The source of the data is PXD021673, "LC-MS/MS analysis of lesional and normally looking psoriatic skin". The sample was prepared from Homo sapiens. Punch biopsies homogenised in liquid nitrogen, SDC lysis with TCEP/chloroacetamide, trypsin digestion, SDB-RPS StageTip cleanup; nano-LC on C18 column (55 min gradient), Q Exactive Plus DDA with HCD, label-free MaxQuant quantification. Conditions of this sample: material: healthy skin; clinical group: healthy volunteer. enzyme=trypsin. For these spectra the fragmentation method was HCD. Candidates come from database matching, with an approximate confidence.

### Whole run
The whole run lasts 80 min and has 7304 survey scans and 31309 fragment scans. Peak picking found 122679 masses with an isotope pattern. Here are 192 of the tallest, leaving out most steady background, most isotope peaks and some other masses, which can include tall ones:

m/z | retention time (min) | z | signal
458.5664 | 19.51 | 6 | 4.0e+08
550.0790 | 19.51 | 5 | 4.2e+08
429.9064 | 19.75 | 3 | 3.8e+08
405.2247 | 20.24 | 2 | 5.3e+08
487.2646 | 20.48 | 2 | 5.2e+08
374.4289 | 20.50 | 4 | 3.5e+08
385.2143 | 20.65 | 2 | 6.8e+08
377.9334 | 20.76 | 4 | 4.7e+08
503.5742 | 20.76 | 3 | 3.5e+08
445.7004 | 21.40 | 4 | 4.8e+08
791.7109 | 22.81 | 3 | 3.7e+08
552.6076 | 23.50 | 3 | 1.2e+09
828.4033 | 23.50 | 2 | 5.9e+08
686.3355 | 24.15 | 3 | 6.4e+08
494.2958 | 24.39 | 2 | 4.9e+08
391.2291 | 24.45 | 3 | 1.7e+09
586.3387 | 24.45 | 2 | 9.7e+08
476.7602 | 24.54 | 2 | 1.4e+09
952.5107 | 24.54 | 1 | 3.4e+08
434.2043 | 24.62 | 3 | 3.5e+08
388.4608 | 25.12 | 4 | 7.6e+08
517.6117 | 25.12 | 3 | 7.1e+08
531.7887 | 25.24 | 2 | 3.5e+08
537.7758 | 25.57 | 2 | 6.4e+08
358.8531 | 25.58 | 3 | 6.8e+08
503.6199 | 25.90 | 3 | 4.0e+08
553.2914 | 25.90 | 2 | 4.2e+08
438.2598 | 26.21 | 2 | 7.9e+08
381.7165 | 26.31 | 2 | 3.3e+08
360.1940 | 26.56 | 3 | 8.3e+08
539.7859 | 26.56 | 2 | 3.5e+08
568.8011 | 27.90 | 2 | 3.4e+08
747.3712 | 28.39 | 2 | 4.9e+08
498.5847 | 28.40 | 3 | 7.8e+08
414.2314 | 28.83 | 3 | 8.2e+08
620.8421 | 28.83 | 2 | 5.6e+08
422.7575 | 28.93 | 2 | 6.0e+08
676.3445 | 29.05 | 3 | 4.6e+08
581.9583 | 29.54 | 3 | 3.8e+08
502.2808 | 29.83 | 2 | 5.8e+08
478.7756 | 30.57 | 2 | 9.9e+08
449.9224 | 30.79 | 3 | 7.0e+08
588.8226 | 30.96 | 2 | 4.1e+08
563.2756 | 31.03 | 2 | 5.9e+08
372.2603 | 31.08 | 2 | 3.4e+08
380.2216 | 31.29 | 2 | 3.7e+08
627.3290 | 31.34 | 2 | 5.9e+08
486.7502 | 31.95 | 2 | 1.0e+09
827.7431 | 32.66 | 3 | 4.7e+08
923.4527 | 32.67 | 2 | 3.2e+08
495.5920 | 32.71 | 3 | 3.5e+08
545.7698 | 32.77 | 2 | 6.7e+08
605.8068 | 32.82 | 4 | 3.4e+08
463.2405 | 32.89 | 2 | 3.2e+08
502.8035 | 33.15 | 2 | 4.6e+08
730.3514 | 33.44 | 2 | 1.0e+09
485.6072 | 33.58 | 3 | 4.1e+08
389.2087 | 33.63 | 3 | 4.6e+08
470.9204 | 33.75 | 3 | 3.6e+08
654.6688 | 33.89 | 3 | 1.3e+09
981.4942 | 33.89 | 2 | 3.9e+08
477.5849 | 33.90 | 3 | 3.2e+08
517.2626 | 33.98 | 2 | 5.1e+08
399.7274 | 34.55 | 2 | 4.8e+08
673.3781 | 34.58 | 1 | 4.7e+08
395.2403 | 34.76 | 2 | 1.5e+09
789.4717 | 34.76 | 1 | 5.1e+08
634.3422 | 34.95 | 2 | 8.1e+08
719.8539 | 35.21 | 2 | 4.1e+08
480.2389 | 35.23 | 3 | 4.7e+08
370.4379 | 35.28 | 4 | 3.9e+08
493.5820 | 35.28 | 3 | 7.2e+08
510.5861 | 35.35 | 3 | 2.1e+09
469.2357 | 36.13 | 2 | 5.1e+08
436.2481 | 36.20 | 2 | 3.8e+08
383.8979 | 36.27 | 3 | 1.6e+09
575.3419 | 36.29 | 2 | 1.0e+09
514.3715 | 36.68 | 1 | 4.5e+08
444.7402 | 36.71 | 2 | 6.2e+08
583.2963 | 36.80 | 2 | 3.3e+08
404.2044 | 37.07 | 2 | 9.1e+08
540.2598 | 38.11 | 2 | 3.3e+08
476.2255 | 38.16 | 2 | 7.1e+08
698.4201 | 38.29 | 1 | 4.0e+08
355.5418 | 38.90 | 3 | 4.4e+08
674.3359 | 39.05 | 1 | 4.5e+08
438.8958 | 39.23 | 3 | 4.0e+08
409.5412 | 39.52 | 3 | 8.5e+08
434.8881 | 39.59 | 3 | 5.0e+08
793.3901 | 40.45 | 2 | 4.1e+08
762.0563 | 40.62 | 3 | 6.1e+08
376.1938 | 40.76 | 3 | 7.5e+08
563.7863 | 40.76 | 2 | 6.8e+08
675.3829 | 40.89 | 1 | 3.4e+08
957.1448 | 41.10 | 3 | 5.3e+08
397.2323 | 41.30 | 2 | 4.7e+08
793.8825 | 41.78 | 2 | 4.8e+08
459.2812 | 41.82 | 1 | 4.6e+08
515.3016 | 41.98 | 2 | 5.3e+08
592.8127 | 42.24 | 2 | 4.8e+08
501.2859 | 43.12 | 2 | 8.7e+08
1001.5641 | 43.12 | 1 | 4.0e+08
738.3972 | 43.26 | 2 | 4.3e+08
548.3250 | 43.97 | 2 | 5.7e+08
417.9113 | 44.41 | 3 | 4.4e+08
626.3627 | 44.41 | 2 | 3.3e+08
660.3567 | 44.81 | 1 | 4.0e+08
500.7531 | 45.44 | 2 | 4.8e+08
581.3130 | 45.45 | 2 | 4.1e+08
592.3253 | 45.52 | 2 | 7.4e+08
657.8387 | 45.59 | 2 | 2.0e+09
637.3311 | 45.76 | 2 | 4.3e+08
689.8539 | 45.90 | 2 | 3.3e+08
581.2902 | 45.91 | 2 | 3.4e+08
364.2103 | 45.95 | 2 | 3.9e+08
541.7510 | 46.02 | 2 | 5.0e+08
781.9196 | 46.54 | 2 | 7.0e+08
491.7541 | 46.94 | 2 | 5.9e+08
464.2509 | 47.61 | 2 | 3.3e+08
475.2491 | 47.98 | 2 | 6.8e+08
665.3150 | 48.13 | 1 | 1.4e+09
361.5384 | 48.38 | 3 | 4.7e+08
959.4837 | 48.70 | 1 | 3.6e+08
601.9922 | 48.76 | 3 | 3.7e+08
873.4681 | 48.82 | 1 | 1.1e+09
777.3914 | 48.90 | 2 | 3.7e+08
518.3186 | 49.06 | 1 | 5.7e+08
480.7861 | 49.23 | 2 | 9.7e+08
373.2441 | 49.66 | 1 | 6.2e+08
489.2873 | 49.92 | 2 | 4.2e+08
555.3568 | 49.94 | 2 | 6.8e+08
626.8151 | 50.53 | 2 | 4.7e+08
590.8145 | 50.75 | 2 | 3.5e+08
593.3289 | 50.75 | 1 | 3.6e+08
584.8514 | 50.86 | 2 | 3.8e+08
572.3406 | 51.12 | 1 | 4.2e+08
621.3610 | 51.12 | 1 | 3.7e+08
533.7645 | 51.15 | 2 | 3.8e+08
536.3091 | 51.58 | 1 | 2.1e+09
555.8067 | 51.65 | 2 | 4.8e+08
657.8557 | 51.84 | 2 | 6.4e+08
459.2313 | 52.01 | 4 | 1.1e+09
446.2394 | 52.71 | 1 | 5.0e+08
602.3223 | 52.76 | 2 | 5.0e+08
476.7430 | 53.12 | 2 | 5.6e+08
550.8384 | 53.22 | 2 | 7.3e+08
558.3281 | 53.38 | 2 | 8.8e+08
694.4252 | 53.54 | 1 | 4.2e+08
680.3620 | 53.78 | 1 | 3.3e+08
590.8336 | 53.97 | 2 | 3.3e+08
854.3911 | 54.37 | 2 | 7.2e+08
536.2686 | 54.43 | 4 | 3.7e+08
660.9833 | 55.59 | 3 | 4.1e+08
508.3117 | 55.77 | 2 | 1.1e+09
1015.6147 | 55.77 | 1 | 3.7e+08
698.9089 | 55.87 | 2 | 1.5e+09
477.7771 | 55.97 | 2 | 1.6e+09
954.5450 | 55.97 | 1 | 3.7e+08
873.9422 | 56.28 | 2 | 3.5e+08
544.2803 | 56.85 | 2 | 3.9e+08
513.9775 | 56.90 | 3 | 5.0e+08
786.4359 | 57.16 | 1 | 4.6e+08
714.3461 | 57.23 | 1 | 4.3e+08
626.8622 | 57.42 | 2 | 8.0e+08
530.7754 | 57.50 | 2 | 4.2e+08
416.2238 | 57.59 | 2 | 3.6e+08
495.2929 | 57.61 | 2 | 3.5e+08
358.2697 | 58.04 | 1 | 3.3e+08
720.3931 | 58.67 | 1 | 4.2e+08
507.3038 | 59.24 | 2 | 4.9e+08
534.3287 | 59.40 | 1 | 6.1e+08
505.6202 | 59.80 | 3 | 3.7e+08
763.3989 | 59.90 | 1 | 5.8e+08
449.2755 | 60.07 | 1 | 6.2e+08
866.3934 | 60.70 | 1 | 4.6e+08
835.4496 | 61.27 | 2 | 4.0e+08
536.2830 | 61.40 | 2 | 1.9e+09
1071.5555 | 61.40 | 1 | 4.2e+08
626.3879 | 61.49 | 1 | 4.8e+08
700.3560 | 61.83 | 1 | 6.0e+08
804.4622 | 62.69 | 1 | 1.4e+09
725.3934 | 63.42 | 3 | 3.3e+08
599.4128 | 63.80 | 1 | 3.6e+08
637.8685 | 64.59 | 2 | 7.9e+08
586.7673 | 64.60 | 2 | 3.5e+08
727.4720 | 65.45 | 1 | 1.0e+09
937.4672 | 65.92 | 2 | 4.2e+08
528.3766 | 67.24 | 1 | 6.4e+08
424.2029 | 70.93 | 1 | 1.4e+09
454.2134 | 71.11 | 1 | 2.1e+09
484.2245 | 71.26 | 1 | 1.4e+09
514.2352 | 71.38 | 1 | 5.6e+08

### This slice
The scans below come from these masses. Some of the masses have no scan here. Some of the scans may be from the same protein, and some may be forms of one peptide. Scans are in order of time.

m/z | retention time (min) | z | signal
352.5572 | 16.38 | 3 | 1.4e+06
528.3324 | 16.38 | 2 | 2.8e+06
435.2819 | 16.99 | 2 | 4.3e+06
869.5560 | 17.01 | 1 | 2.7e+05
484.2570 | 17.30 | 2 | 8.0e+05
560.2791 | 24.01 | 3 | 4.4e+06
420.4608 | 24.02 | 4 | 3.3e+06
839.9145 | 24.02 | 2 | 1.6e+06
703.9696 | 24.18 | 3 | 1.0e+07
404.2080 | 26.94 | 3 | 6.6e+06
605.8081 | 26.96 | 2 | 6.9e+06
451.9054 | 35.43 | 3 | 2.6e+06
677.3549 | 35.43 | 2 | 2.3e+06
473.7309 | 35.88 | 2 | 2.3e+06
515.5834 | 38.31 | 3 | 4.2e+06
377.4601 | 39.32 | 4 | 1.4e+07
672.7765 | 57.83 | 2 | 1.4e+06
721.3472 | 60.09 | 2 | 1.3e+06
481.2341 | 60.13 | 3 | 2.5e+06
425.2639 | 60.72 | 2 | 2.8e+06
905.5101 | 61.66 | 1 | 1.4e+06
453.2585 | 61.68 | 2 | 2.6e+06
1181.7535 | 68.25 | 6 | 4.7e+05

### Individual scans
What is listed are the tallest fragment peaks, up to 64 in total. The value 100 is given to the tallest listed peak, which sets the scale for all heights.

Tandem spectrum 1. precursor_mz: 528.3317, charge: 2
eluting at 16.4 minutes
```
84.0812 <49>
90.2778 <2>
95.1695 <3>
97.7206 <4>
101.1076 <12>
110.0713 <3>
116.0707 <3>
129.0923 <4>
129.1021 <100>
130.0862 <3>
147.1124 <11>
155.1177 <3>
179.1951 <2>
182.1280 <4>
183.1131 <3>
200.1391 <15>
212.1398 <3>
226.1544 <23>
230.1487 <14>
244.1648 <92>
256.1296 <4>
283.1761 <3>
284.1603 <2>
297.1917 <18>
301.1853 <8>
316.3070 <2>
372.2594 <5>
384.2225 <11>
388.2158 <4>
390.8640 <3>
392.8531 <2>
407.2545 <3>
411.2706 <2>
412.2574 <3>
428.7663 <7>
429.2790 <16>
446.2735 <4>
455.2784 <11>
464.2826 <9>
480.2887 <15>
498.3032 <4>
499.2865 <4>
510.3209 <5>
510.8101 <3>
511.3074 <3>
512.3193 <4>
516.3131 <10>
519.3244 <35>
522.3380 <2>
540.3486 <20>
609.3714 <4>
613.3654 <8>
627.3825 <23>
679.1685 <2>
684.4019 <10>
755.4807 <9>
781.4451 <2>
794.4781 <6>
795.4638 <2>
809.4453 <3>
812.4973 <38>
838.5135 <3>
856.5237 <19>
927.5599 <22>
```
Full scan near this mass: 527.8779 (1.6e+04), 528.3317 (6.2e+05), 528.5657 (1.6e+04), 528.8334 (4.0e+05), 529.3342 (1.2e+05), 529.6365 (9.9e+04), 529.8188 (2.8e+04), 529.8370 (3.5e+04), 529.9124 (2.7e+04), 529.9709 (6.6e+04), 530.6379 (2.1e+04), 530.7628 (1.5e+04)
Peptide call: KATKSPAKPK (prob. 99%)
Labelled peaks:
129.1021: y1-H2O+
244.1648: y2+
84.0812: imm(K-NH3)
812.4973: b8+
519.3244: precursor-H2O++
627.3825: y6+
226.1544: y2-H2O+
927.5599: y9+
540.3486: y5+
856.5237: y8+
297.1917: int(PAK)
429.2790: b4+
200.1391: b2+
230.1487: int(TK)
101.1076: a1+
384.2225: int(KSPA)
455.2784: b9++
147.1124: y1+
516.3131: b5+
684.4019: b7+
755.4807: y7+
464.2826: y9++
613.3654: b6+
301.1853: b3+
428.7663: y8++
372.2594: y3+
609.3714: y6-H2O+
256.1296: int(SPA)
446.2735: b9-H2O++
499.2865: b5-NH3+
182.1280: b2-H2O+
498.3032: b5-H2O+
388.2158: int(ATKS)
183.1131: b2-NH3+
212.1398: int(TK-H2O)
838.5135: y8-H2O+
283.1761: b3-H2O+
412.2574: b4-NH3+
130.0862: y1-NH3+
795.4638: b8-NH3+
411.2706: b4-H2O+
284.1603: b3-NH3+

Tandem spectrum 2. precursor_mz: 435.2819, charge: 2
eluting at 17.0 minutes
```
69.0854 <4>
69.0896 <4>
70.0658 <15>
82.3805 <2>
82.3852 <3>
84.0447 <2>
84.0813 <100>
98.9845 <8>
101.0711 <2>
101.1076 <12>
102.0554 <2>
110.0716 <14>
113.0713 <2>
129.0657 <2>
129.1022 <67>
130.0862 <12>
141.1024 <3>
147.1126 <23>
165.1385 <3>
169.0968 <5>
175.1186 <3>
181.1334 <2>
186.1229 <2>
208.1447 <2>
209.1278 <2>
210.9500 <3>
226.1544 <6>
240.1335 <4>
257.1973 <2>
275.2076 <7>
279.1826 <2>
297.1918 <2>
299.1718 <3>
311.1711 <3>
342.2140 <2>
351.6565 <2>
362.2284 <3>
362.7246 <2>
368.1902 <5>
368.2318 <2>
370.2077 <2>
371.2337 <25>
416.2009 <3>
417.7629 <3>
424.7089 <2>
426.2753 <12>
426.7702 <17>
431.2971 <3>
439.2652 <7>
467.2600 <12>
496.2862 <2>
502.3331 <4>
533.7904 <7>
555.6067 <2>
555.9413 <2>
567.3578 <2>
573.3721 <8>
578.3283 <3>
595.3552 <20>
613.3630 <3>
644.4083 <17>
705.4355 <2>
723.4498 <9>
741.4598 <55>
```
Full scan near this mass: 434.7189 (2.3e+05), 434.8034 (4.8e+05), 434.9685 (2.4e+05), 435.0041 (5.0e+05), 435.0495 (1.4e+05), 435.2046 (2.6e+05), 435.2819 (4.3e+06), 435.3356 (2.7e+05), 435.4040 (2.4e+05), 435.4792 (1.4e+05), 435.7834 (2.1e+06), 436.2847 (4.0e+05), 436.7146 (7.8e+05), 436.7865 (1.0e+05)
Peptide call: KPAAAGVKK (prob. 99%)
Labelled peaks:
84.0813: imm(K-NH3)
129.1022: y1-H2O+
741.4598: y8+
371.2337: y8++
147.1126: y1+
595.3552: b7+
426.7702: precursor-NH3++
644.4083: y7+
70.0658: imm(P)
467.2600: int(PAAAGV)
130.0862: y1-NH3+
426.2753: precursor-H2O++
101.1076: a1+
723.4498: b8+
573.3721: y6+
439.2652: b5+
275.2076: y2+
226.1544: b2+
169.0968: int(PA)
368.1902: int(PAAAG)
502.3331: y5+
240.1335: b6-NH3++
311.1711: int(PAAA)
431.2971: y4+
362.2284: b8++
299.1718: int(AAGV)
141.1024: int(PA-CO)
578.3283: b7-NH3+
209.1278: b2-NH3+
279.1826: b3-H2O+
567.3578: a7+
496.2862: b6+
208.1447: b2-H2O+
101.0711: int(AG-CO)
257.1973: y2-H2O+
129.0657: int(AG)
368.2318: b4+
297.1918: b3+
362.7246: y8-NH3++
705.4355: b8-H2O+

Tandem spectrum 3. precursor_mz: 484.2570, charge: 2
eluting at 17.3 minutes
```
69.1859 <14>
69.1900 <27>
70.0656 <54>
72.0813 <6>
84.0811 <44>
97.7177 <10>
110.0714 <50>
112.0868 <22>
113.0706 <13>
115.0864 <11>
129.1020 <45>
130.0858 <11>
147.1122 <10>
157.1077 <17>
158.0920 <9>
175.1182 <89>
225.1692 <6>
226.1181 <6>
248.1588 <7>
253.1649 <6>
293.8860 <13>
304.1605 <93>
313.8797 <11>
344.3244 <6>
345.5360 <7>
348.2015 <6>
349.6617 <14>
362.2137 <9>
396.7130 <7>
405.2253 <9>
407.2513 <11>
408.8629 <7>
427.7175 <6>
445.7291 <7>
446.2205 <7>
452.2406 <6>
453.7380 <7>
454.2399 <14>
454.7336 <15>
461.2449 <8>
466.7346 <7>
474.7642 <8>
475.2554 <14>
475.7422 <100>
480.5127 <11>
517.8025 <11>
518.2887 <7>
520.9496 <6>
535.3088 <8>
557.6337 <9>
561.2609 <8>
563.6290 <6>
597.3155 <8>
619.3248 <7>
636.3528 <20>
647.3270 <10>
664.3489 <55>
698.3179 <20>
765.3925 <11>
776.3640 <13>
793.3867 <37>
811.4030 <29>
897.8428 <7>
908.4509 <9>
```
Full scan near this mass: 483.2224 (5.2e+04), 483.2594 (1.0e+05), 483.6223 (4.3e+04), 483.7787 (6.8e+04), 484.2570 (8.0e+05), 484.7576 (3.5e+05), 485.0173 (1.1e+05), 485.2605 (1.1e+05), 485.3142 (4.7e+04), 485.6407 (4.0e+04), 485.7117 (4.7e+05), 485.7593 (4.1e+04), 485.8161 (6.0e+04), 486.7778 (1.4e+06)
Peptide call: RLHQEER (prob. 99%)
Labelled peaks:
475.7422: precursor-NH3++
304.1605: y2+
175.1182: y1+
664.3489: b5+
110.0714: imm(H)
793.3867: b6+
811.4030: y6+
112.0868: imm(R-NH3)
698.3179: y5+
636.3528: a5+
157.1077: y1-H2O+
349.6617: y5++
475.2554: precursor-H2O++
776.3640: b6-NH3+
765.3925: a6+
407.2513: b3+
647.3270: b5-NH3+
158.0920: y1-NH3+
561.2609: y4+
535.3088: b4+
253.1649: b2-NH3+

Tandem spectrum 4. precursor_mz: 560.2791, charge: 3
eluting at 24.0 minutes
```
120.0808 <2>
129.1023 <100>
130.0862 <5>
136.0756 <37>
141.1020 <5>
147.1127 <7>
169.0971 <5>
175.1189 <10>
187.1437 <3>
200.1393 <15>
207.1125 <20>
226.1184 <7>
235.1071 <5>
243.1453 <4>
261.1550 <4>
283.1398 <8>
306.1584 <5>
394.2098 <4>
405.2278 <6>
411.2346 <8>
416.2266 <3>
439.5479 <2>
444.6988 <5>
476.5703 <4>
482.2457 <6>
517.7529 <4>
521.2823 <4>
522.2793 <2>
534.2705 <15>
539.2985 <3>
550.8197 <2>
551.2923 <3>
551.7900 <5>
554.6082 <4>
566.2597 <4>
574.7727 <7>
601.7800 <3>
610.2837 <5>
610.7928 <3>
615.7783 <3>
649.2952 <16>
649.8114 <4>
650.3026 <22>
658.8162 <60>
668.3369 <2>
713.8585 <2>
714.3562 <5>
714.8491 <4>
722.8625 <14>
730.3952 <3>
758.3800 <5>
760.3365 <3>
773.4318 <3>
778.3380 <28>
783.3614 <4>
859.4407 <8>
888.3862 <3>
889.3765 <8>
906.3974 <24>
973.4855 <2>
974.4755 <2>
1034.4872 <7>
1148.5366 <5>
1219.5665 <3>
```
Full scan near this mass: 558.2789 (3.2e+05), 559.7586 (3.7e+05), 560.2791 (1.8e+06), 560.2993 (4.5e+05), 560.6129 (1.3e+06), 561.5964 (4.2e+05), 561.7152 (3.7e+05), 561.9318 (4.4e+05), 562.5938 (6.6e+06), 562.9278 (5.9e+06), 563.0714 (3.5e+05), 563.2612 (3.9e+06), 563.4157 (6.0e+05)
Peptide call: YAKPANKQEDEVMR (prob. 99%)
Labelled peaks:
658.8162: y11++
136.0756: imm(Y)
778.3380: y6+
906.3974: y7+
650.3026: y11-NH3++
207.1125: a2+
649.2952: y5+
200.1393: int(AK)
534.2705: y4+
722.8625: y12++
175.1189: y1+
411.2346: int(KPAN)
889.3765: y7-NH3+
283.1398: int(PAN)
574.7727: y9++
1034.4872: y8+
482.2457: y12+++
405.2278: y3+
610.2837: y10++
169.0971: int(PA)
444.6988: y7-H2O++
1148.5366: y9+
235.1071: b2+
306.1584: y2+
141.1020: int(PA-CO)
758.3800: y13++
714.3562: y12-NH3++
517.7529: y8++
649.8114: y11-H2O++
243.1453: int(NK)
554.6082: precursor-NH3+++
566.2597: y9-NH3++
888.3862: y7-H2O+
760.3365: y6-H2O+
1219.5665: y10+
773.4318: b7+
601.7800: y10-NH3++
668.3369: int(PANKQE)
713.8585: y12-H2O++
439.5479: y11+++

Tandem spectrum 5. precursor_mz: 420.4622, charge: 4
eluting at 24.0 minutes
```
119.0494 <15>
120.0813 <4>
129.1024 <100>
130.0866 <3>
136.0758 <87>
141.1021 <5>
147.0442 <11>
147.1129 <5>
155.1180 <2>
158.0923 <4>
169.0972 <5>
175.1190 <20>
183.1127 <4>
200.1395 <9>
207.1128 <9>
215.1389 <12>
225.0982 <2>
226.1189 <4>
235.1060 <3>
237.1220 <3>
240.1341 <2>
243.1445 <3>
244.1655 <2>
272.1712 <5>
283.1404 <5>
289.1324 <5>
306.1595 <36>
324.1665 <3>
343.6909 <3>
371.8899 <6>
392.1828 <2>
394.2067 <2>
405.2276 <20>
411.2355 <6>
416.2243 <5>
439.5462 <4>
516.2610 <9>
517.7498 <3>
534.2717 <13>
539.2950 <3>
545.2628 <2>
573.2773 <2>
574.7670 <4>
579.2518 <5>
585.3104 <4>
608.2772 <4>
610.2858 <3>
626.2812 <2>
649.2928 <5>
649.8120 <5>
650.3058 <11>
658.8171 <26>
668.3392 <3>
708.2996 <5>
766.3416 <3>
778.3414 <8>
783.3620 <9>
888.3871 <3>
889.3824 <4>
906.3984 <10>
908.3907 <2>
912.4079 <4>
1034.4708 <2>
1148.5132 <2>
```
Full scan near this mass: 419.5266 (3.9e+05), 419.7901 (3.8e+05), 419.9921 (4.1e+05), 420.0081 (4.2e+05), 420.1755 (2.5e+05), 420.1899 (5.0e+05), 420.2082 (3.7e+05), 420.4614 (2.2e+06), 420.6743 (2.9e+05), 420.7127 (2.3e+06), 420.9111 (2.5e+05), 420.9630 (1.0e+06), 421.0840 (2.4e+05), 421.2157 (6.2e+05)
The same neutral mass as scan 4, in a different charge state and at about the same time. Recurring here: scan 4's y5+, y6+, y7+, y8++, y9++, y10++, y11++ and y11+++.
Peptide call: YAKPANKQEDEVMR (prob. 99%)
Labelled peaks:
136.0758: imm(Y)
306.1595: y2+
658.8171: y11++
405.2276: y3+
175.1190: y1+
534.2717: y4+
650.3058: y11-NH3++
906.3984: y7+
516.2610: y4-H2O+
200.1395: int(AK)
207.1128: a2+
778.3414: y6+
411.2355: int(KPAN)
649.2928: y5+
283.1404: int(PAN)
649.8120: y11-H2O++
289.1324: y2-NH3+
141.1021: int(PA-CO)
169.0972: int(PA)
439.5462: y11+++
889.3824: y7-NH3+
574.7670: y9++
158.0923: y1-NH3+
235.1060: b2+
610.2858: y10++
539.2950: int(PANKQ)
668.3392: int(PANKQE)
517.7498: y8++
888.3871: y7-H2O+
243.1445: int(NK)
573.2773: b10++

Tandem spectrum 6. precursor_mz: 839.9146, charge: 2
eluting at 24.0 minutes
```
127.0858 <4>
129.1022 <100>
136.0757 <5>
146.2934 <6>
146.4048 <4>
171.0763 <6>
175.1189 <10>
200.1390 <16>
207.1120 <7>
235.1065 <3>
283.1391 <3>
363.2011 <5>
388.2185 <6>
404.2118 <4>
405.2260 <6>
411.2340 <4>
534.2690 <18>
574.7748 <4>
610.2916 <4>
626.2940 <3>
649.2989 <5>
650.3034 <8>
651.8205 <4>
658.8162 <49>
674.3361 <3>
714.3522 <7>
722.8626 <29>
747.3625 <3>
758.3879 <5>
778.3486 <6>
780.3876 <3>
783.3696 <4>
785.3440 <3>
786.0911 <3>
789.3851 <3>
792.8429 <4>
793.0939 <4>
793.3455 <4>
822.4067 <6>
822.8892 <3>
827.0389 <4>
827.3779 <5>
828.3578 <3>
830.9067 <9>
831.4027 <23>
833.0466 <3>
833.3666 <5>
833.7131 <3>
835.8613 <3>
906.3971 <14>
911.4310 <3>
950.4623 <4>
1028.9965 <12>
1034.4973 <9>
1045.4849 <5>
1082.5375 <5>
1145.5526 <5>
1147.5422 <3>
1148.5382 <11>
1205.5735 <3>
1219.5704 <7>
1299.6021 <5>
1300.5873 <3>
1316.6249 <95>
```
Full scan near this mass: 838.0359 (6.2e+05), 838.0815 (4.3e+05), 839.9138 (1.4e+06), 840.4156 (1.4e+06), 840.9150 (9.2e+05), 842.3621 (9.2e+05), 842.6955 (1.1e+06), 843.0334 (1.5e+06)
Same neutral mass as scan 4, at another charge and at about the same time. Recurring here: scan 4's y8+, y9+, y9++, y10+, y10++, y11++, y12++ and y13++.
Peptide call: YAKPANKQEDEVMR (prob. 99%)
Labelled peaks:
1316.6249: y11+
658.8162: y11++
722.8626: y12++
831.4027: precursor-NH3++
534.2690: y4+
200.1390: int(AK)
906.3971: y7+
1148.5382: y9+
175.1189: y1+
830.9067: precursor-H2O++
1034.4973: y8+
650.3034: y11-NH3++
1219.5704: y10+
207.1120: a2+
714.3522: y12-NH3++
778.3486: y6+
405.2260: y3+
136.0757: imm(Y)
758.3879: y13++
1299.6021: y11-NH3+
363.2011: b3+
649.2989: y5+
1145.5526: b10+
610.2916: y10++
411.2340: int(KPAN)
574.7748: y9++
235.1065: b2+
283.1391: int(PAN)

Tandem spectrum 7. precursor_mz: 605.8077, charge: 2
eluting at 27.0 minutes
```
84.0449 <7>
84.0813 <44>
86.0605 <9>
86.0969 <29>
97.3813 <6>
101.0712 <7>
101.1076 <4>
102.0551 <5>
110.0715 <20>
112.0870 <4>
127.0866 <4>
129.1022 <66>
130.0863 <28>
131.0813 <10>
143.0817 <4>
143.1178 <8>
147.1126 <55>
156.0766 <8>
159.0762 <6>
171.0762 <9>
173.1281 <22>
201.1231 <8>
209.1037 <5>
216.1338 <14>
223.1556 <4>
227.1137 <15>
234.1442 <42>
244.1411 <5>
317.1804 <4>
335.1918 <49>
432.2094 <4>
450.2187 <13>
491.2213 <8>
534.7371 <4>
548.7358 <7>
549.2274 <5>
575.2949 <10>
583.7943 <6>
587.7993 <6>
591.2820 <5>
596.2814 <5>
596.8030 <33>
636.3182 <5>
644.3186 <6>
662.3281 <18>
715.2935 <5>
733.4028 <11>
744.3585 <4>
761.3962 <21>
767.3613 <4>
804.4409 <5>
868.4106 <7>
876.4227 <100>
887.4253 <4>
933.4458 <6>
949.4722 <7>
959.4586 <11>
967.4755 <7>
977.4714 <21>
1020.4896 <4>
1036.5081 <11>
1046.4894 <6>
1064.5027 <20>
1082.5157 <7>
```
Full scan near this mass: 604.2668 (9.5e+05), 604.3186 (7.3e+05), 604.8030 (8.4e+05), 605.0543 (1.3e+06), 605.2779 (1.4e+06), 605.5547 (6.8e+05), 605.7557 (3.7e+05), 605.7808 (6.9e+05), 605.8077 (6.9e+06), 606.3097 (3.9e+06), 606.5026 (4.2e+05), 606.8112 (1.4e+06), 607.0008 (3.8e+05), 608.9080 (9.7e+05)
Peptide call: SRVTMSVDTSK (prob. 99%)
Labelled peaks:
876.4227: b8+
129.1022: y1-H2O+
147.1126: y1+
335.1918: y3+
84.0813: imm(K-NH3)
234.1442: y2+
596.8030: precursor-H2O++
130.0863: y1-NH3+
173.1281: int(VT-CO)
761.3962: b7+
977.4714: b9+
1064.5027: b10+
662.3281: b6+
227.1137: b2-NH3+
216.1338: y2-H2O+
450.2187: y4+
733.4028: a7+
959.4586: b9-H2O+
1036.5081: a10+
575.2949: b5+
201.1231: int(VT)
868.4106: y8+
967.4755: y9+
949.4722: y9-H2O+
644.3186: b6-H2O+
1046.4894: b10-H2O+
244.1411: b2+
636.3182: y6+
432.2094: y4-H2O+
767.3613: y7+
101.1076: imm(K)
317.1804: y3-H2O+
112.0870: imm(R-NH3)

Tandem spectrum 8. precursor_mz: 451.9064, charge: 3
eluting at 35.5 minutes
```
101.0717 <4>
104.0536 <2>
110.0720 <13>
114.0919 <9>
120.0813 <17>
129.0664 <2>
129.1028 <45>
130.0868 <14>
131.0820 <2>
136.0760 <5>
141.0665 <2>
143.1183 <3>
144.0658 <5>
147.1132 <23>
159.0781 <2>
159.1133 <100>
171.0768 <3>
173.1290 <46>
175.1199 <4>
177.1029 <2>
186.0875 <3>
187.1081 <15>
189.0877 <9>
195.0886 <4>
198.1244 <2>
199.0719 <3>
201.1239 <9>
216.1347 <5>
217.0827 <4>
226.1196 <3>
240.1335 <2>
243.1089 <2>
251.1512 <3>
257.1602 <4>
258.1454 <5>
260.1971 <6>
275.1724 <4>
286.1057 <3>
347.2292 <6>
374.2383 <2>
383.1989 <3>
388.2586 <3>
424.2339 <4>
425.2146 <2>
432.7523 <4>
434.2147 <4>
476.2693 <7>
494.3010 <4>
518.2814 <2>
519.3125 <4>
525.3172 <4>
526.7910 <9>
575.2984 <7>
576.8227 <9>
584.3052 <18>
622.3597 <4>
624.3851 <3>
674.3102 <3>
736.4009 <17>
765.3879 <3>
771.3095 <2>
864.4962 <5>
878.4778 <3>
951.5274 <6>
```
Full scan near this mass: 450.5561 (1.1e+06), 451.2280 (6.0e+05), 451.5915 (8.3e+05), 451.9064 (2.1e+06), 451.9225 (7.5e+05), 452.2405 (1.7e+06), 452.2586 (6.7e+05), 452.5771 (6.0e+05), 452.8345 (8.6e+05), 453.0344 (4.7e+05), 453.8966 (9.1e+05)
Peptide call: SVDTSKNQFSLK (prob. 99%)
Labelled peaks:
159.1133: a2+
173.1290: int(SL-CO)
129.1028: y1-H2O+
147.1132: y1+
584.3052: y10++
120.0813: imm(F)
736.4009: y6+
187.1081: b2+
130.0868: y1-NH3+
526.7910: y9++
189.0877: int(TS)
201.1239: int(SL)
575.2984: y10-H2O++
476.2693: y8++
951.5274: y8+
260.1971: y2+
347.2292: y3+
216.1347: int(SK)
864.4962: y7+
217.0827: int(DT)
424.2339: y7-NH3++
101.0717: imm(Q)
432.7523: y7++
494.3010: y4+
622.3597: y5+
199.0719: int(DT-H2O)
171.0768: int(TS-H2O)
243.1089: int(NQ)
198.1244: int(SK-H2O)
518.2814: y9-NH3++

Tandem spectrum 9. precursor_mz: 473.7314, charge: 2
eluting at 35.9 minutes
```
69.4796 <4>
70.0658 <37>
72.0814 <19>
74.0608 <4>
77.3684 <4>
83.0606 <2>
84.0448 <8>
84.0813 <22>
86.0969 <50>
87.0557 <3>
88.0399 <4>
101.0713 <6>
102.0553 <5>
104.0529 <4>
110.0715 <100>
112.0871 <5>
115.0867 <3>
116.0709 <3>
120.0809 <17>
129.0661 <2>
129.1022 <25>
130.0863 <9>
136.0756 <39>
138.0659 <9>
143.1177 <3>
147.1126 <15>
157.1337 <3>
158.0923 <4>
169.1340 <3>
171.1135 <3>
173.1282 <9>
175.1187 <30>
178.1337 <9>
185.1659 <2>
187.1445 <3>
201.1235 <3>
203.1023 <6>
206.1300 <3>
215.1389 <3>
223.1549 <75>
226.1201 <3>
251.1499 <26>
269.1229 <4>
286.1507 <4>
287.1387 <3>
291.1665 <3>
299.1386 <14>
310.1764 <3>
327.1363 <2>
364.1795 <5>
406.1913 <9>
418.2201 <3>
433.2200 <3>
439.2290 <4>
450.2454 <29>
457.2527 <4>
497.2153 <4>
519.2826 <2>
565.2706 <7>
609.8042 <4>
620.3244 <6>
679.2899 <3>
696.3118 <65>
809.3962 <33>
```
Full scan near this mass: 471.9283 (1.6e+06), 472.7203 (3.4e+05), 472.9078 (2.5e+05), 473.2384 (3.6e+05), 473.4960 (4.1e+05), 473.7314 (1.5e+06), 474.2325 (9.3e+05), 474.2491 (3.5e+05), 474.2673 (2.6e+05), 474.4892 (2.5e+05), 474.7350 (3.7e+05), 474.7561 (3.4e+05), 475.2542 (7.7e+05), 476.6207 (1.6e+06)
Peptide call: HIMDFQR (prob. 99%)
Labelled peaks:
110.0715: imm(H)
223.1549: a2+
696.3118: y5+
86.0969: imm(L/I)
809.3962: y6+
175.1187: y1+
450.2454: y3+
251.1499: b2+
120.0809: imm(F)
84.0448: imm(Q-NH3)
565.2706: y4+
101.0713: imm(Q)
112.0871: imm(R-NH3)
364.1795: b3-H2O+
497.2153: b4+
286.1507: y2-NH3+
104.0529: imm(M)
88.0399: imm(D)
158.0923: y1-NH3+
679.2899: y5-NH3+
433.2200: y3-NH3+

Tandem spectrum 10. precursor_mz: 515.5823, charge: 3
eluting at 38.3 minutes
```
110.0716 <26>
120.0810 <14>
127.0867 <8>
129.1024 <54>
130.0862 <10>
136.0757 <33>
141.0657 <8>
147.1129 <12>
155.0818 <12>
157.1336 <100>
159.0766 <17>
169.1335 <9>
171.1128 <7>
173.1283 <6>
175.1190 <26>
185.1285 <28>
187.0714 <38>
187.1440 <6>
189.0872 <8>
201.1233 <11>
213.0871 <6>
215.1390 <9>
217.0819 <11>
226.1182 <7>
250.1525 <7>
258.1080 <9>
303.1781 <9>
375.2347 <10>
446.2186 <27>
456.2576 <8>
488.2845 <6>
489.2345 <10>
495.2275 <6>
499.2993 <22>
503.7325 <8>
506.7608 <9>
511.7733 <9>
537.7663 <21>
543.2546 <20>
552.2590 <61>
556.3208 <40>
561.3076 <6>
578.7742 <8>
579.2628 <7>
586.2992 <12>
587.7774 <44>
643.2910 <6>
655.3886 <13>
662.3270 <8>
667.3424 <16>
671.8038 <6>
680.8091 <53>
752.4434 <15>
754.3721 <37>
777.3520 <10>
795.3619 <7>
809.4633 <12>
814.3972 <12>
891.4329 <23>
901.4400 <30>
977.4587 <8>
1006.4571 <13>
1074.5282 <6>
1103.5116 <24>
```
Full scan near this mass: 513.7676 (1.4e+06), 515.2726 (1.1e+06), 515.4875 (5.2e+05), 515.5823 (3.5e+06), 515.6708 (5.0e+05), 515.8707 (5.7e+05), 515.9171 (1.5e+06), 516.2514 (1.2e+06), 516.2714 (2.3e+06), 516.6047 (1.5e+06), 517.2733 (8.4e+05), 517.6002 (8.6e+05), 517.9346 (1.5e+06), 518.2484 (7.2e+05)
Peptide call: ALGEAPDHSYESLR (prob. 99%)
Labelled peaks:
157.1336: a2+
552.2590: y9++
680.8091: y12++
587.7774: y10++
187.0714: int(GE)
754.3721: y6+
136.0757: imm(Y)
185.1285: b2+
446.2186: y7++
110.0716: imm(H)
175.1190: y1+
1103.5116: y9+
891.4329: y7+
543.2546: y9-H2O++
159.0766: int(GE-CO)
667.3424: y5+
1006.4571: y8+
217.0819: int(ES)
201.1233: int(SL)
375.2347: y3+
258.1080: int(GEA)
578.7742: y10-H2O++
189.0872: int(ES-CO)
503.7325: y8++
579.2628: y10-NH3++
171.1128: int(LG)
643.2910: y11-H2O++
173.1283: int(SL-CO)
213.0871: int(PD)
671.8038: y12-H2O++

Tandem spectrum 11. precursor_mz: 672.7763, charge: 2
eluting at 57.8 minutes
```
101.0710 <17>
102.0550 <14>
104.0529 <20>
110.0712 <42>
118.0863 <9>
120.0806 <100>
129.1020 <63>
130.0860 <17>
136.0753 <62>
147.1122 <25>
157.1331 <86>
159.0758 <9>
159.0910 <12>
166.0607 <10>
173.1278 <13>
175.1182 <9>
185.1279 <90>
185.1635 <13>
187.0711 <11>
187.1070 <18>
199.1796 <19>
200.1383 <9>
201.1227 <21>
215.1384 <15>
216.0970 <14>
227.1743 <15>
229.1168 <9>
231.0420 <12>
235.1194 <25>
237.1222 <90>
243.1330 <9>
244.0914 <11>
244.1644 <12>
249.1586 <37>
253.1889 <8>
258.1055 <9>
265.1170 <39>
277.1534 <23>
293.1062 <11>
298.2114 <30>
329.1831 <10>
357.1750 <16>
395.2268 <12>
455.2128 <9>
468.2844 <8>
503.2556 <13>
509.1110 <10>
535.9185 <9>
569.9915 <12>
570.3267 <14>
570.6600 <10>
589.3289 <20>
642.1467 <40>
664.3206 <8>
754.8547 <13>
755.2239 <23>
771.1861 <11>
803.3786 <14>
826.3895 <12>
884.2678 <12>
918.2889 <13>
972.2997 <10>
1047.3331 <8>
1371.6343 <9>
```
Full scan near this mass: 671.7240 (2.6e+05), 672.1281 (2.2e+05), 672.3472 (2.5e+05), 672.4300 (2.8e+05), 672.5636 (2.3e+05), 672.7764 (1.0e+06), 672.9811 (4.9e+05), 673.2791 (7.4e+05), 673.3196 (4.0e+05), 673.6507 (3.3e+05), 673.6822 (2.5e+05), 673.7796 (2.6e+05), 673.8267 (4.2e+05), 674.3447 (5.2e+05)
Peptide call: ALLYLC[+305.0682]GGDD (prob. 30%); or anything else (prob. 70%)
Labelled peaks:
185.1279: b2+
157.1331: a2+
136.0753: imm(Y)
298.2114: b3+
884.2678: y6+
771.1861: y5+
1047.3331: y7+

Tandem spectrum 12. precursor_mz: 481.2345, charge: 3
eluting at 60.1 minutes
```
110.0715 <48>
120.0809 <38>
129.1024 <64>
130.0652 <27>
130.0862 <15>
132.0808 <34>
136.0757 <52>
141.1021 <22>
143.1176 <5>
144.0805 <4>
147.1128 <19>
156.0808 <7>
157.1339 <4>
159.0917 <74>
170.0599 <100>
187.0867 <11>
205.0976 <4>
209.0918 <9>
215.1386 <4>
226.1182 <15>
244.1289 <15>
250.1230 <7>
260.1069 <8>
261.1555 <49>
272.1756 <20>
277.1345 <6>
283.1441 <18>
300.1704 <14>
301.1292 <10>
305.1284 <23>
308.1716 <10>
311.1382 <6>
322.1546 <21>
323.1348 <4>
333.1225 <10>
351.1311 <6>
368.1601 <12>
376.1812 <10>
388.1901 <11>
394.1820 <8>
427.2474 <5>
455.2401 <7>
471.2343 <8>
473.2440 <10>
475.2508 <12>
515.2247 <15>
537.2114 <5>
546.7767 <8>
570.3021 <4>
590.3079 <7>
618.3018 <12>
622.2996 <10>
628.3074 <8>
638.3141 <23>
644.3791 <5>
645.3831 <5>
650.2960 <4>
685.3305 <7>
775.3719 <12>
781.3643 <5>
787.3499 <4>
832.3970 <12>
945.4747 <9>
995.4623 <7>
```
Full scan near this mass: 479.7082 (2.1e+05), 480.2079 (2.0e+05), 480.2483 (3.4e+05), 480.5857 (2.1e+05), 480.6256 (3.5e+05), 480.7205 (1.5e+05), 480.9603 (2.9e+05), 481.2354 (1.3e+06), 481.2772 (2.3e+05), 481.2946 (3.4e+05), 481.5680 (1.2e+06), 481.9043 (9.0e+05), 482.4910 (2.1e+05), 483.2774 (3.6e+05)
Peptide call: WYFGLHYVDNK (prob. 99%)
Labelled peaks:
159.0917: imm(W)
129.1024: y1-H2O+
136.0757: imm(Y)
261.1555: y2+
110.0715: imm(H)
120.0809: imm(F)
638.3141: y5+
322.1546: a2+
147.1128: y1+
283.1441: int(YF-CO)
244.1289: y2-NH3+
515.2247: int(HYVD)
130.0862: y1-NH3+
368.1601: int(YFG)
775.3719: y6+
475.2508: y4+
388.1901: y6++
376.1812: y3+
301.1292: int(HY)
308.1716: int(GLH)
473.2440: y8++
945.4747: y8+
628.3074: y10++
471.2343: int(GLHY)
546.7767: y9++
455.2401: int(FGLH)
311.1382: int(YF)
205.0976: int(FG)

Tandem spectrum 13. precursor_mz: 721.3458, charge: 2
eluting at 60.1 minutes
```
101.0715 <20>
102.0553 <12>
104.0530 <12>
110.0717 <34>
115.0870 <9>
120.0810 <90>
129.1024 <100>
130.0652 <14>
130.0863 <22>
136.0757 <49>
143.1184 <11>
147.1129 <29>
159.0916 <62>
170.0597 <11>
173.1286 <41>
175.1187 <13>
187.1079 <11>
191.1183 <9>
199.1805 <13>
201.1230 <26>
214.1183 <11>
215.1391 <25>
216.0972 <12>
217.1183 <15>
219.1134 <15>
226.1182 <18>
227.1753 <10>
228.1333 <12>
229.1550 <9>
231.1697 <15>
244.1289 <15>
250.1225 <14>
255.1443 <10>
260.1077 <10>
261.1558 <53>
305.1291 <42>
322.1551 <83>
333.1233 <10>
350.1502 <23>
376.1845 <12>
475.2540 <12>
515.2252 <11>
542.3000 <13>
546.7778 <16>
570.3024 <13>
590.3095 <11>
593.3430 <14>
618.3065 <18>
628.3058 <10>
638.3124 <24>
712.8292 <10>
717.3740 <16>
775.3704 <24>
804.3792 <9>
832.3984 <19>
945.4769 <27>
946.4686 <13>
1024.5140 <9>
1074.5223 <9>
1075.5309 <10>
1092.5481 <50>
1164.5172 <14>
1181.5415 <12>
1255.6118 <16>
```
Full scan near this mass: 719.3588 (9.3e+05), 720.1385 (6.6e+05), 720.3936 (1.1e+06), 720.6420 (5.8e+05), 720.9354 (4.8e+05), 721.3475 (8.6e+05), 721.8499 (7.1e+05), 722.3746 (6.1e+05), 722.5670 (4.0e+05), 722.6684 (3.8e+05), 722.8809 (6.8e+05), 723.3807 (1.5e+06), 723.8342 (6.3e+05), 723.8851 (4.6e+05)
Same neutral mass as scan 12, in a different charge state and at about the same time. Shared peaks include scan 12's y2+, y3+, y4+, y5+, y6+, y8+, y9++ and y10++.
Peptide call: WYFGLHYVDNK (prob. 99%)
Labelled peaks:
129.1024: y1-H2O+
120.0810: imm(F)
322.1551: a2+
159.0916: imm(W)
261.1558: y2+
1092.5481: y9+
136.0757: imm(Y)
110.0717: imm(H)
147.1129: y1+
945.4769: y8+
775.3704: y6+
638.3124: y5+
350.1502: b2+
130.0863: y1-NH3+
546.7778: y9++
1255.6118: y10+
244.1289: y2-NH3+
1181.5415: b9+
376.1845: y3+
475.2540: y4+
515.2252: int(HYVD)
712.8292: precursor-NH3++
1075.5309: y9-NH3+
628.3058: y10++
804.3792: b6+

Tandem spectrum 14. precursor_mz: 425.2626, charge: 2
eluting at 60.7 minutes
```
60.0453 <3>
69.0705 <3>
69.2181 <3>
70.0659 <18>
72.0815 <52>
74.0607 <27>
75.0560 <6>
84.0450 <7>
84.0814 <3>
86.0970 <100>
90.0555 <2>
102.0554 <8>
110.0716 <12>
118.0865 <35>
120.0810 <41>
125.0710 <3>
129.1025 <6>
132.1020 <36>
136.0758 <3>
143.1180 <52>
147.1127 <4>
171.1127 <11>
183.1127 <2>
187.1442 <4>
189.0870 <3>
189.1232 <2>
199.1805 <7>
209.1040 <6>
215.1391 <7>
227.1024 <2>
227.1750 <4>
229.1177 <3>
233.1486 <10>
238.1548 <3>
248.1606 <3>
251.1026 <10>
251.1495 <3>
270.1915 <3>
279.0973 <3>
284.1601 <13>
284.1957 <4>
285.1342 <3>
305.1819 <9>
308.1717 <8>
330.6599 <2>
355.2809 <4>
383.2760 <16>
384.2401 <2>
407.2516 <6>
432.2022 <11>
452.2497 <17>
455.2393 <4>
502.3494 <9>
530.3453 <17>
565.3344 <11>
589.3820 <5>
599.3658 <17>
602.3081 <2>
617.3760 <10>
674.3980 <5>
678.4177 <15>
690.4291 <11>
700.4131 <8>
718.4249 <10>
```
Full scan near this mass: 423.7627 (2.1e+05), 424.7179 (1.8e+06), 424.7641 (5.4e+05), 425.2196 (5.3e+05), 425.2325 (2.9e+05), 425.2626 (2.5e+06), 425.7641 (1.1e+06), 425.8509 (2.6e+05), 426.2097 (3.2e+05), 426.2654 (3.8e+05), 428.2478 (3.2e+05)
Peptide call: RLIFSTI (prob. 50%); or RIIFSTL (prob. 50%)
Labelled peaks (best match):
86.0970: imm(L/I)
120.0810: imm(F)
132.1020: y1+
74.0607: imm(T)
599.3658: b5-H2O+
530.3453: b4+
383.2760: b3+
690.4291: a6+
718.4249: b6+
617.3760: b5+
233.1486: y2+
502.3494: a4+
700.4131: b6-H2O+
215.1391: y2-H2O+
589.3820: a5+
355.2809: a3+
270.1915: b2+
60.0453: imm(S)

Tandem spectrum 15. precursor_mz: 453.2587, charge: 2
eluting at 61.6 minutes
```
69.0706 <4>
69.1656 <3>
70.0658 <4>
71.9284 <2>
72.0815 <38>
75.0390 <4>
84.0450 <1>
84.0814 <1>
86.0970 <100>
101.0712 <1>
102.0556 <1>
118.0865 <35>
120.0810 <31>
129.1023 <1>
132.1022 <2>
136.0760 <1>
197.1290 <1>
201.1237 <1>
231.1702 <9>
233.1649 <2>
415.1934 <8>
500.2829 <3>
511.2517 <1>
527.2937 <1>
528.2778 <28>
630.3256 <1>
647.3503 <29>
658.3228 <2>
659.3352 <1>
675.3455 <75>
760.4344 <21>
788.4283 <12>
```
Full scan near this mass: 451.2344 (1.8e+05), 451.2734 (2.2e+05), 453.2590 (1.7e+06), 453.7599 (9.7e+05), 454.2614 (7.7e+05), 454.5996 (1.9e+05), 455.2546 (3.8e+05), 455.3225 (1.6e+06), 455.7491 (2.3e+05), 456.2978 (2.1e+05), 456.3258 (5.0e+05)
Peptide call: REELFIV (prob. 90%)
Labelled peaks:
86.0970: imm(L/I)
675.3455: b5+
72.0815: imm(V)
118.0865: y1+
120.0810: imm(F)
647.3503: a5+
528.2778: b4+
760.4344: a6+
788.4283: b6+
231.1702: y2+
415.1934: b3+
500.2829: a4+
658.3228: b5-NH3+
84.0450: imm(E-H2O)
511.2517: b4-NH3+
102.0556: imm(E)

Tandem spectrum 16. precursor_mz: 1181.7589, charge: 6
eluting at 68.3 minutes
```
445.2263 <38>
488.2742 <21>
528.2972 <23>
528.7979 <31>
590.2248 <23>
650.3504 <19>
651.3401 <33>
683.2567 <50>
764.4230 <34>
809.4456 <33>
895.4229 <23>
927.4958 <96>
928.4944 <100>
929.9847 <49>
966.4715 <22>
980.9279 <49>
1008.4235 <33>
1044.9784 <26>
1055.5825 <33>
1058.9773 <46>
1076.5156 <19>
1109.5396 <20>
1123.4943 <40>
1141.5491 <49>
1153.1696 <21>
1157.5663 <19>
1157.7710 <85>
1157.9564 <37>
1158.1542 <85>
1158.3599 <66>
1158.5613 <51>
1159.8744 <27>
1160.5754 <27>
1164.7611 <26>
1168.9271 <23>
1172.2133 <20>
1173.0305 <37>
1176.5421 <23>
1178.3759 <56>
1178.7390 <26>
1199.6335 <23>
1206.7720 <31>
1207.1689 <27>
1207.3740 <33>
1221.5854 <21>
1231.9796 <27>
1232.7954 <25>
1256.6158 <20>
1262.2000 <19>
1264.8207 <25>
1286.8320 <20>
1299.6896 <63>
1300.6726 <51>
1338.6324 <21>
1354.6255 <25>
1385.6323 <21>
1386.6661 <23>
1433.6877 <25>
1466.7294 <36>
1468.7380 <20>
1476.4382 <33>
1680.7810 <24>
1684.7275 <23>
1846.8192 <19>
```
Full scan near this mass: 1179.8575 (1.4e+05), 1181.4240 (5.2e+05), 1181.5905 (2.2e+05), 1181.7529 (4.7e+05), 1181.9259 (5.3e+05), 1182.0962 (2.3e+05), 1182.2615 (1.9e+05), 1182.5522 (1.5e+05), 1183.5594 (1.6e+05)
Peptide call: none found

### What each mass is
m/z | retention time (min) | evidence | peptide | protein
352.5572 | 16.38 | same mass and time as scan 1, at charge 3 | KATKSPAKPK | H1-5
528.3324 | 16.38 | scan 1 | KATKSPAKPK | H1-5
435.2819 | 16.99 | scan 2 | KPAAAGVKK | H1-5
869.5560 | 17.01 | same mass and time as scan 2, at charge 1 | KPAAAGVKK | H1-5
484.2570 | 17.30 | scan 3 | RLHQEER | SEPTIN10
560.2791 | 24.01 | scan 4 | YAKPANKQEDEVMR | ARPC3
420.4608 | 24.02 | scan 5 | YAKPANKQEDEVMR | ARPC3
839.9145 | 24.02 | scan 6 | YAKPANKQEDEVMR | ARPC3
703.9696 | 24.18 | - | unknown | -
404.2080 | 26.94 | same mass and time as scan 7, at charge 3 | SRVTMSVDTSK | IGHV4-28
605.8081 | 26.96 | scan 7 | SRVTMSVDTSK | IGHV4-28
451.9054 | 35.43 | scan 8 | SVDTSKNQFSLK | IGHV4-28 (or a close relative)
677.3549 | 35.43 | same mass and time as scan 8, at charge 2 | SVDTSKNQFSLK | IGHV4-28 (or a close relative)
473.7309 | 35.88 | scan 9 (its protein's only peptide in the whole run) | HIMDFQR | MATR3 (rests on one peptide)
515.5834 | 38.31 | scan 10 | ALGEAPDHSYESLR | ECH1
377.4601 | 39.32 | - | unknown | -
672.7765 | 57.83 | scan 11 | ALLYLC[+305.0682]GGDD (only a guess) | ANXA2 (or a close relative), if the peptide is right
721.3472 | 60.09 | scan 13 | WYFGLHYVDNK | EZR
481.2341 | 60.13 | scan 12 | WYFGLHYVDNK | EZR
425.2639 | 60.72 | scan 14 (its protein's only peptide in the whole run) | RLIFSTI (I or L uncertain) | PSMC4 (or a close relative) (rests on one peptide)
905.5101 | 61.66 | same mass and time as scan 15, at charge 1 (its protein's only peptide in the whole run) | REELFIV | AKR1B1 (rests on one peptide)
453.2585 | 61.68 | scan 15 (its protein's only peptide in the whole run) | REELFIV | AKR1B1 (rests on one peptide)
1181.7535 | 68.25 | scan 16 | unknown | -

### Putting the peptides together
- Scans 1 and 2: 2 peptides of Histone H1.5 (H1-5, P16401). These scans cover residues 161-169 and 185-194 of its 226 residues.
- Scans 7 and 8: 2 peptides of Immunoglobulin heavy variable 4-28 (IGHV4-28, A0A0C4DH34). These scans cover residues 85-101 of its 117 residues. 1 of the peptides could also come from a close relative.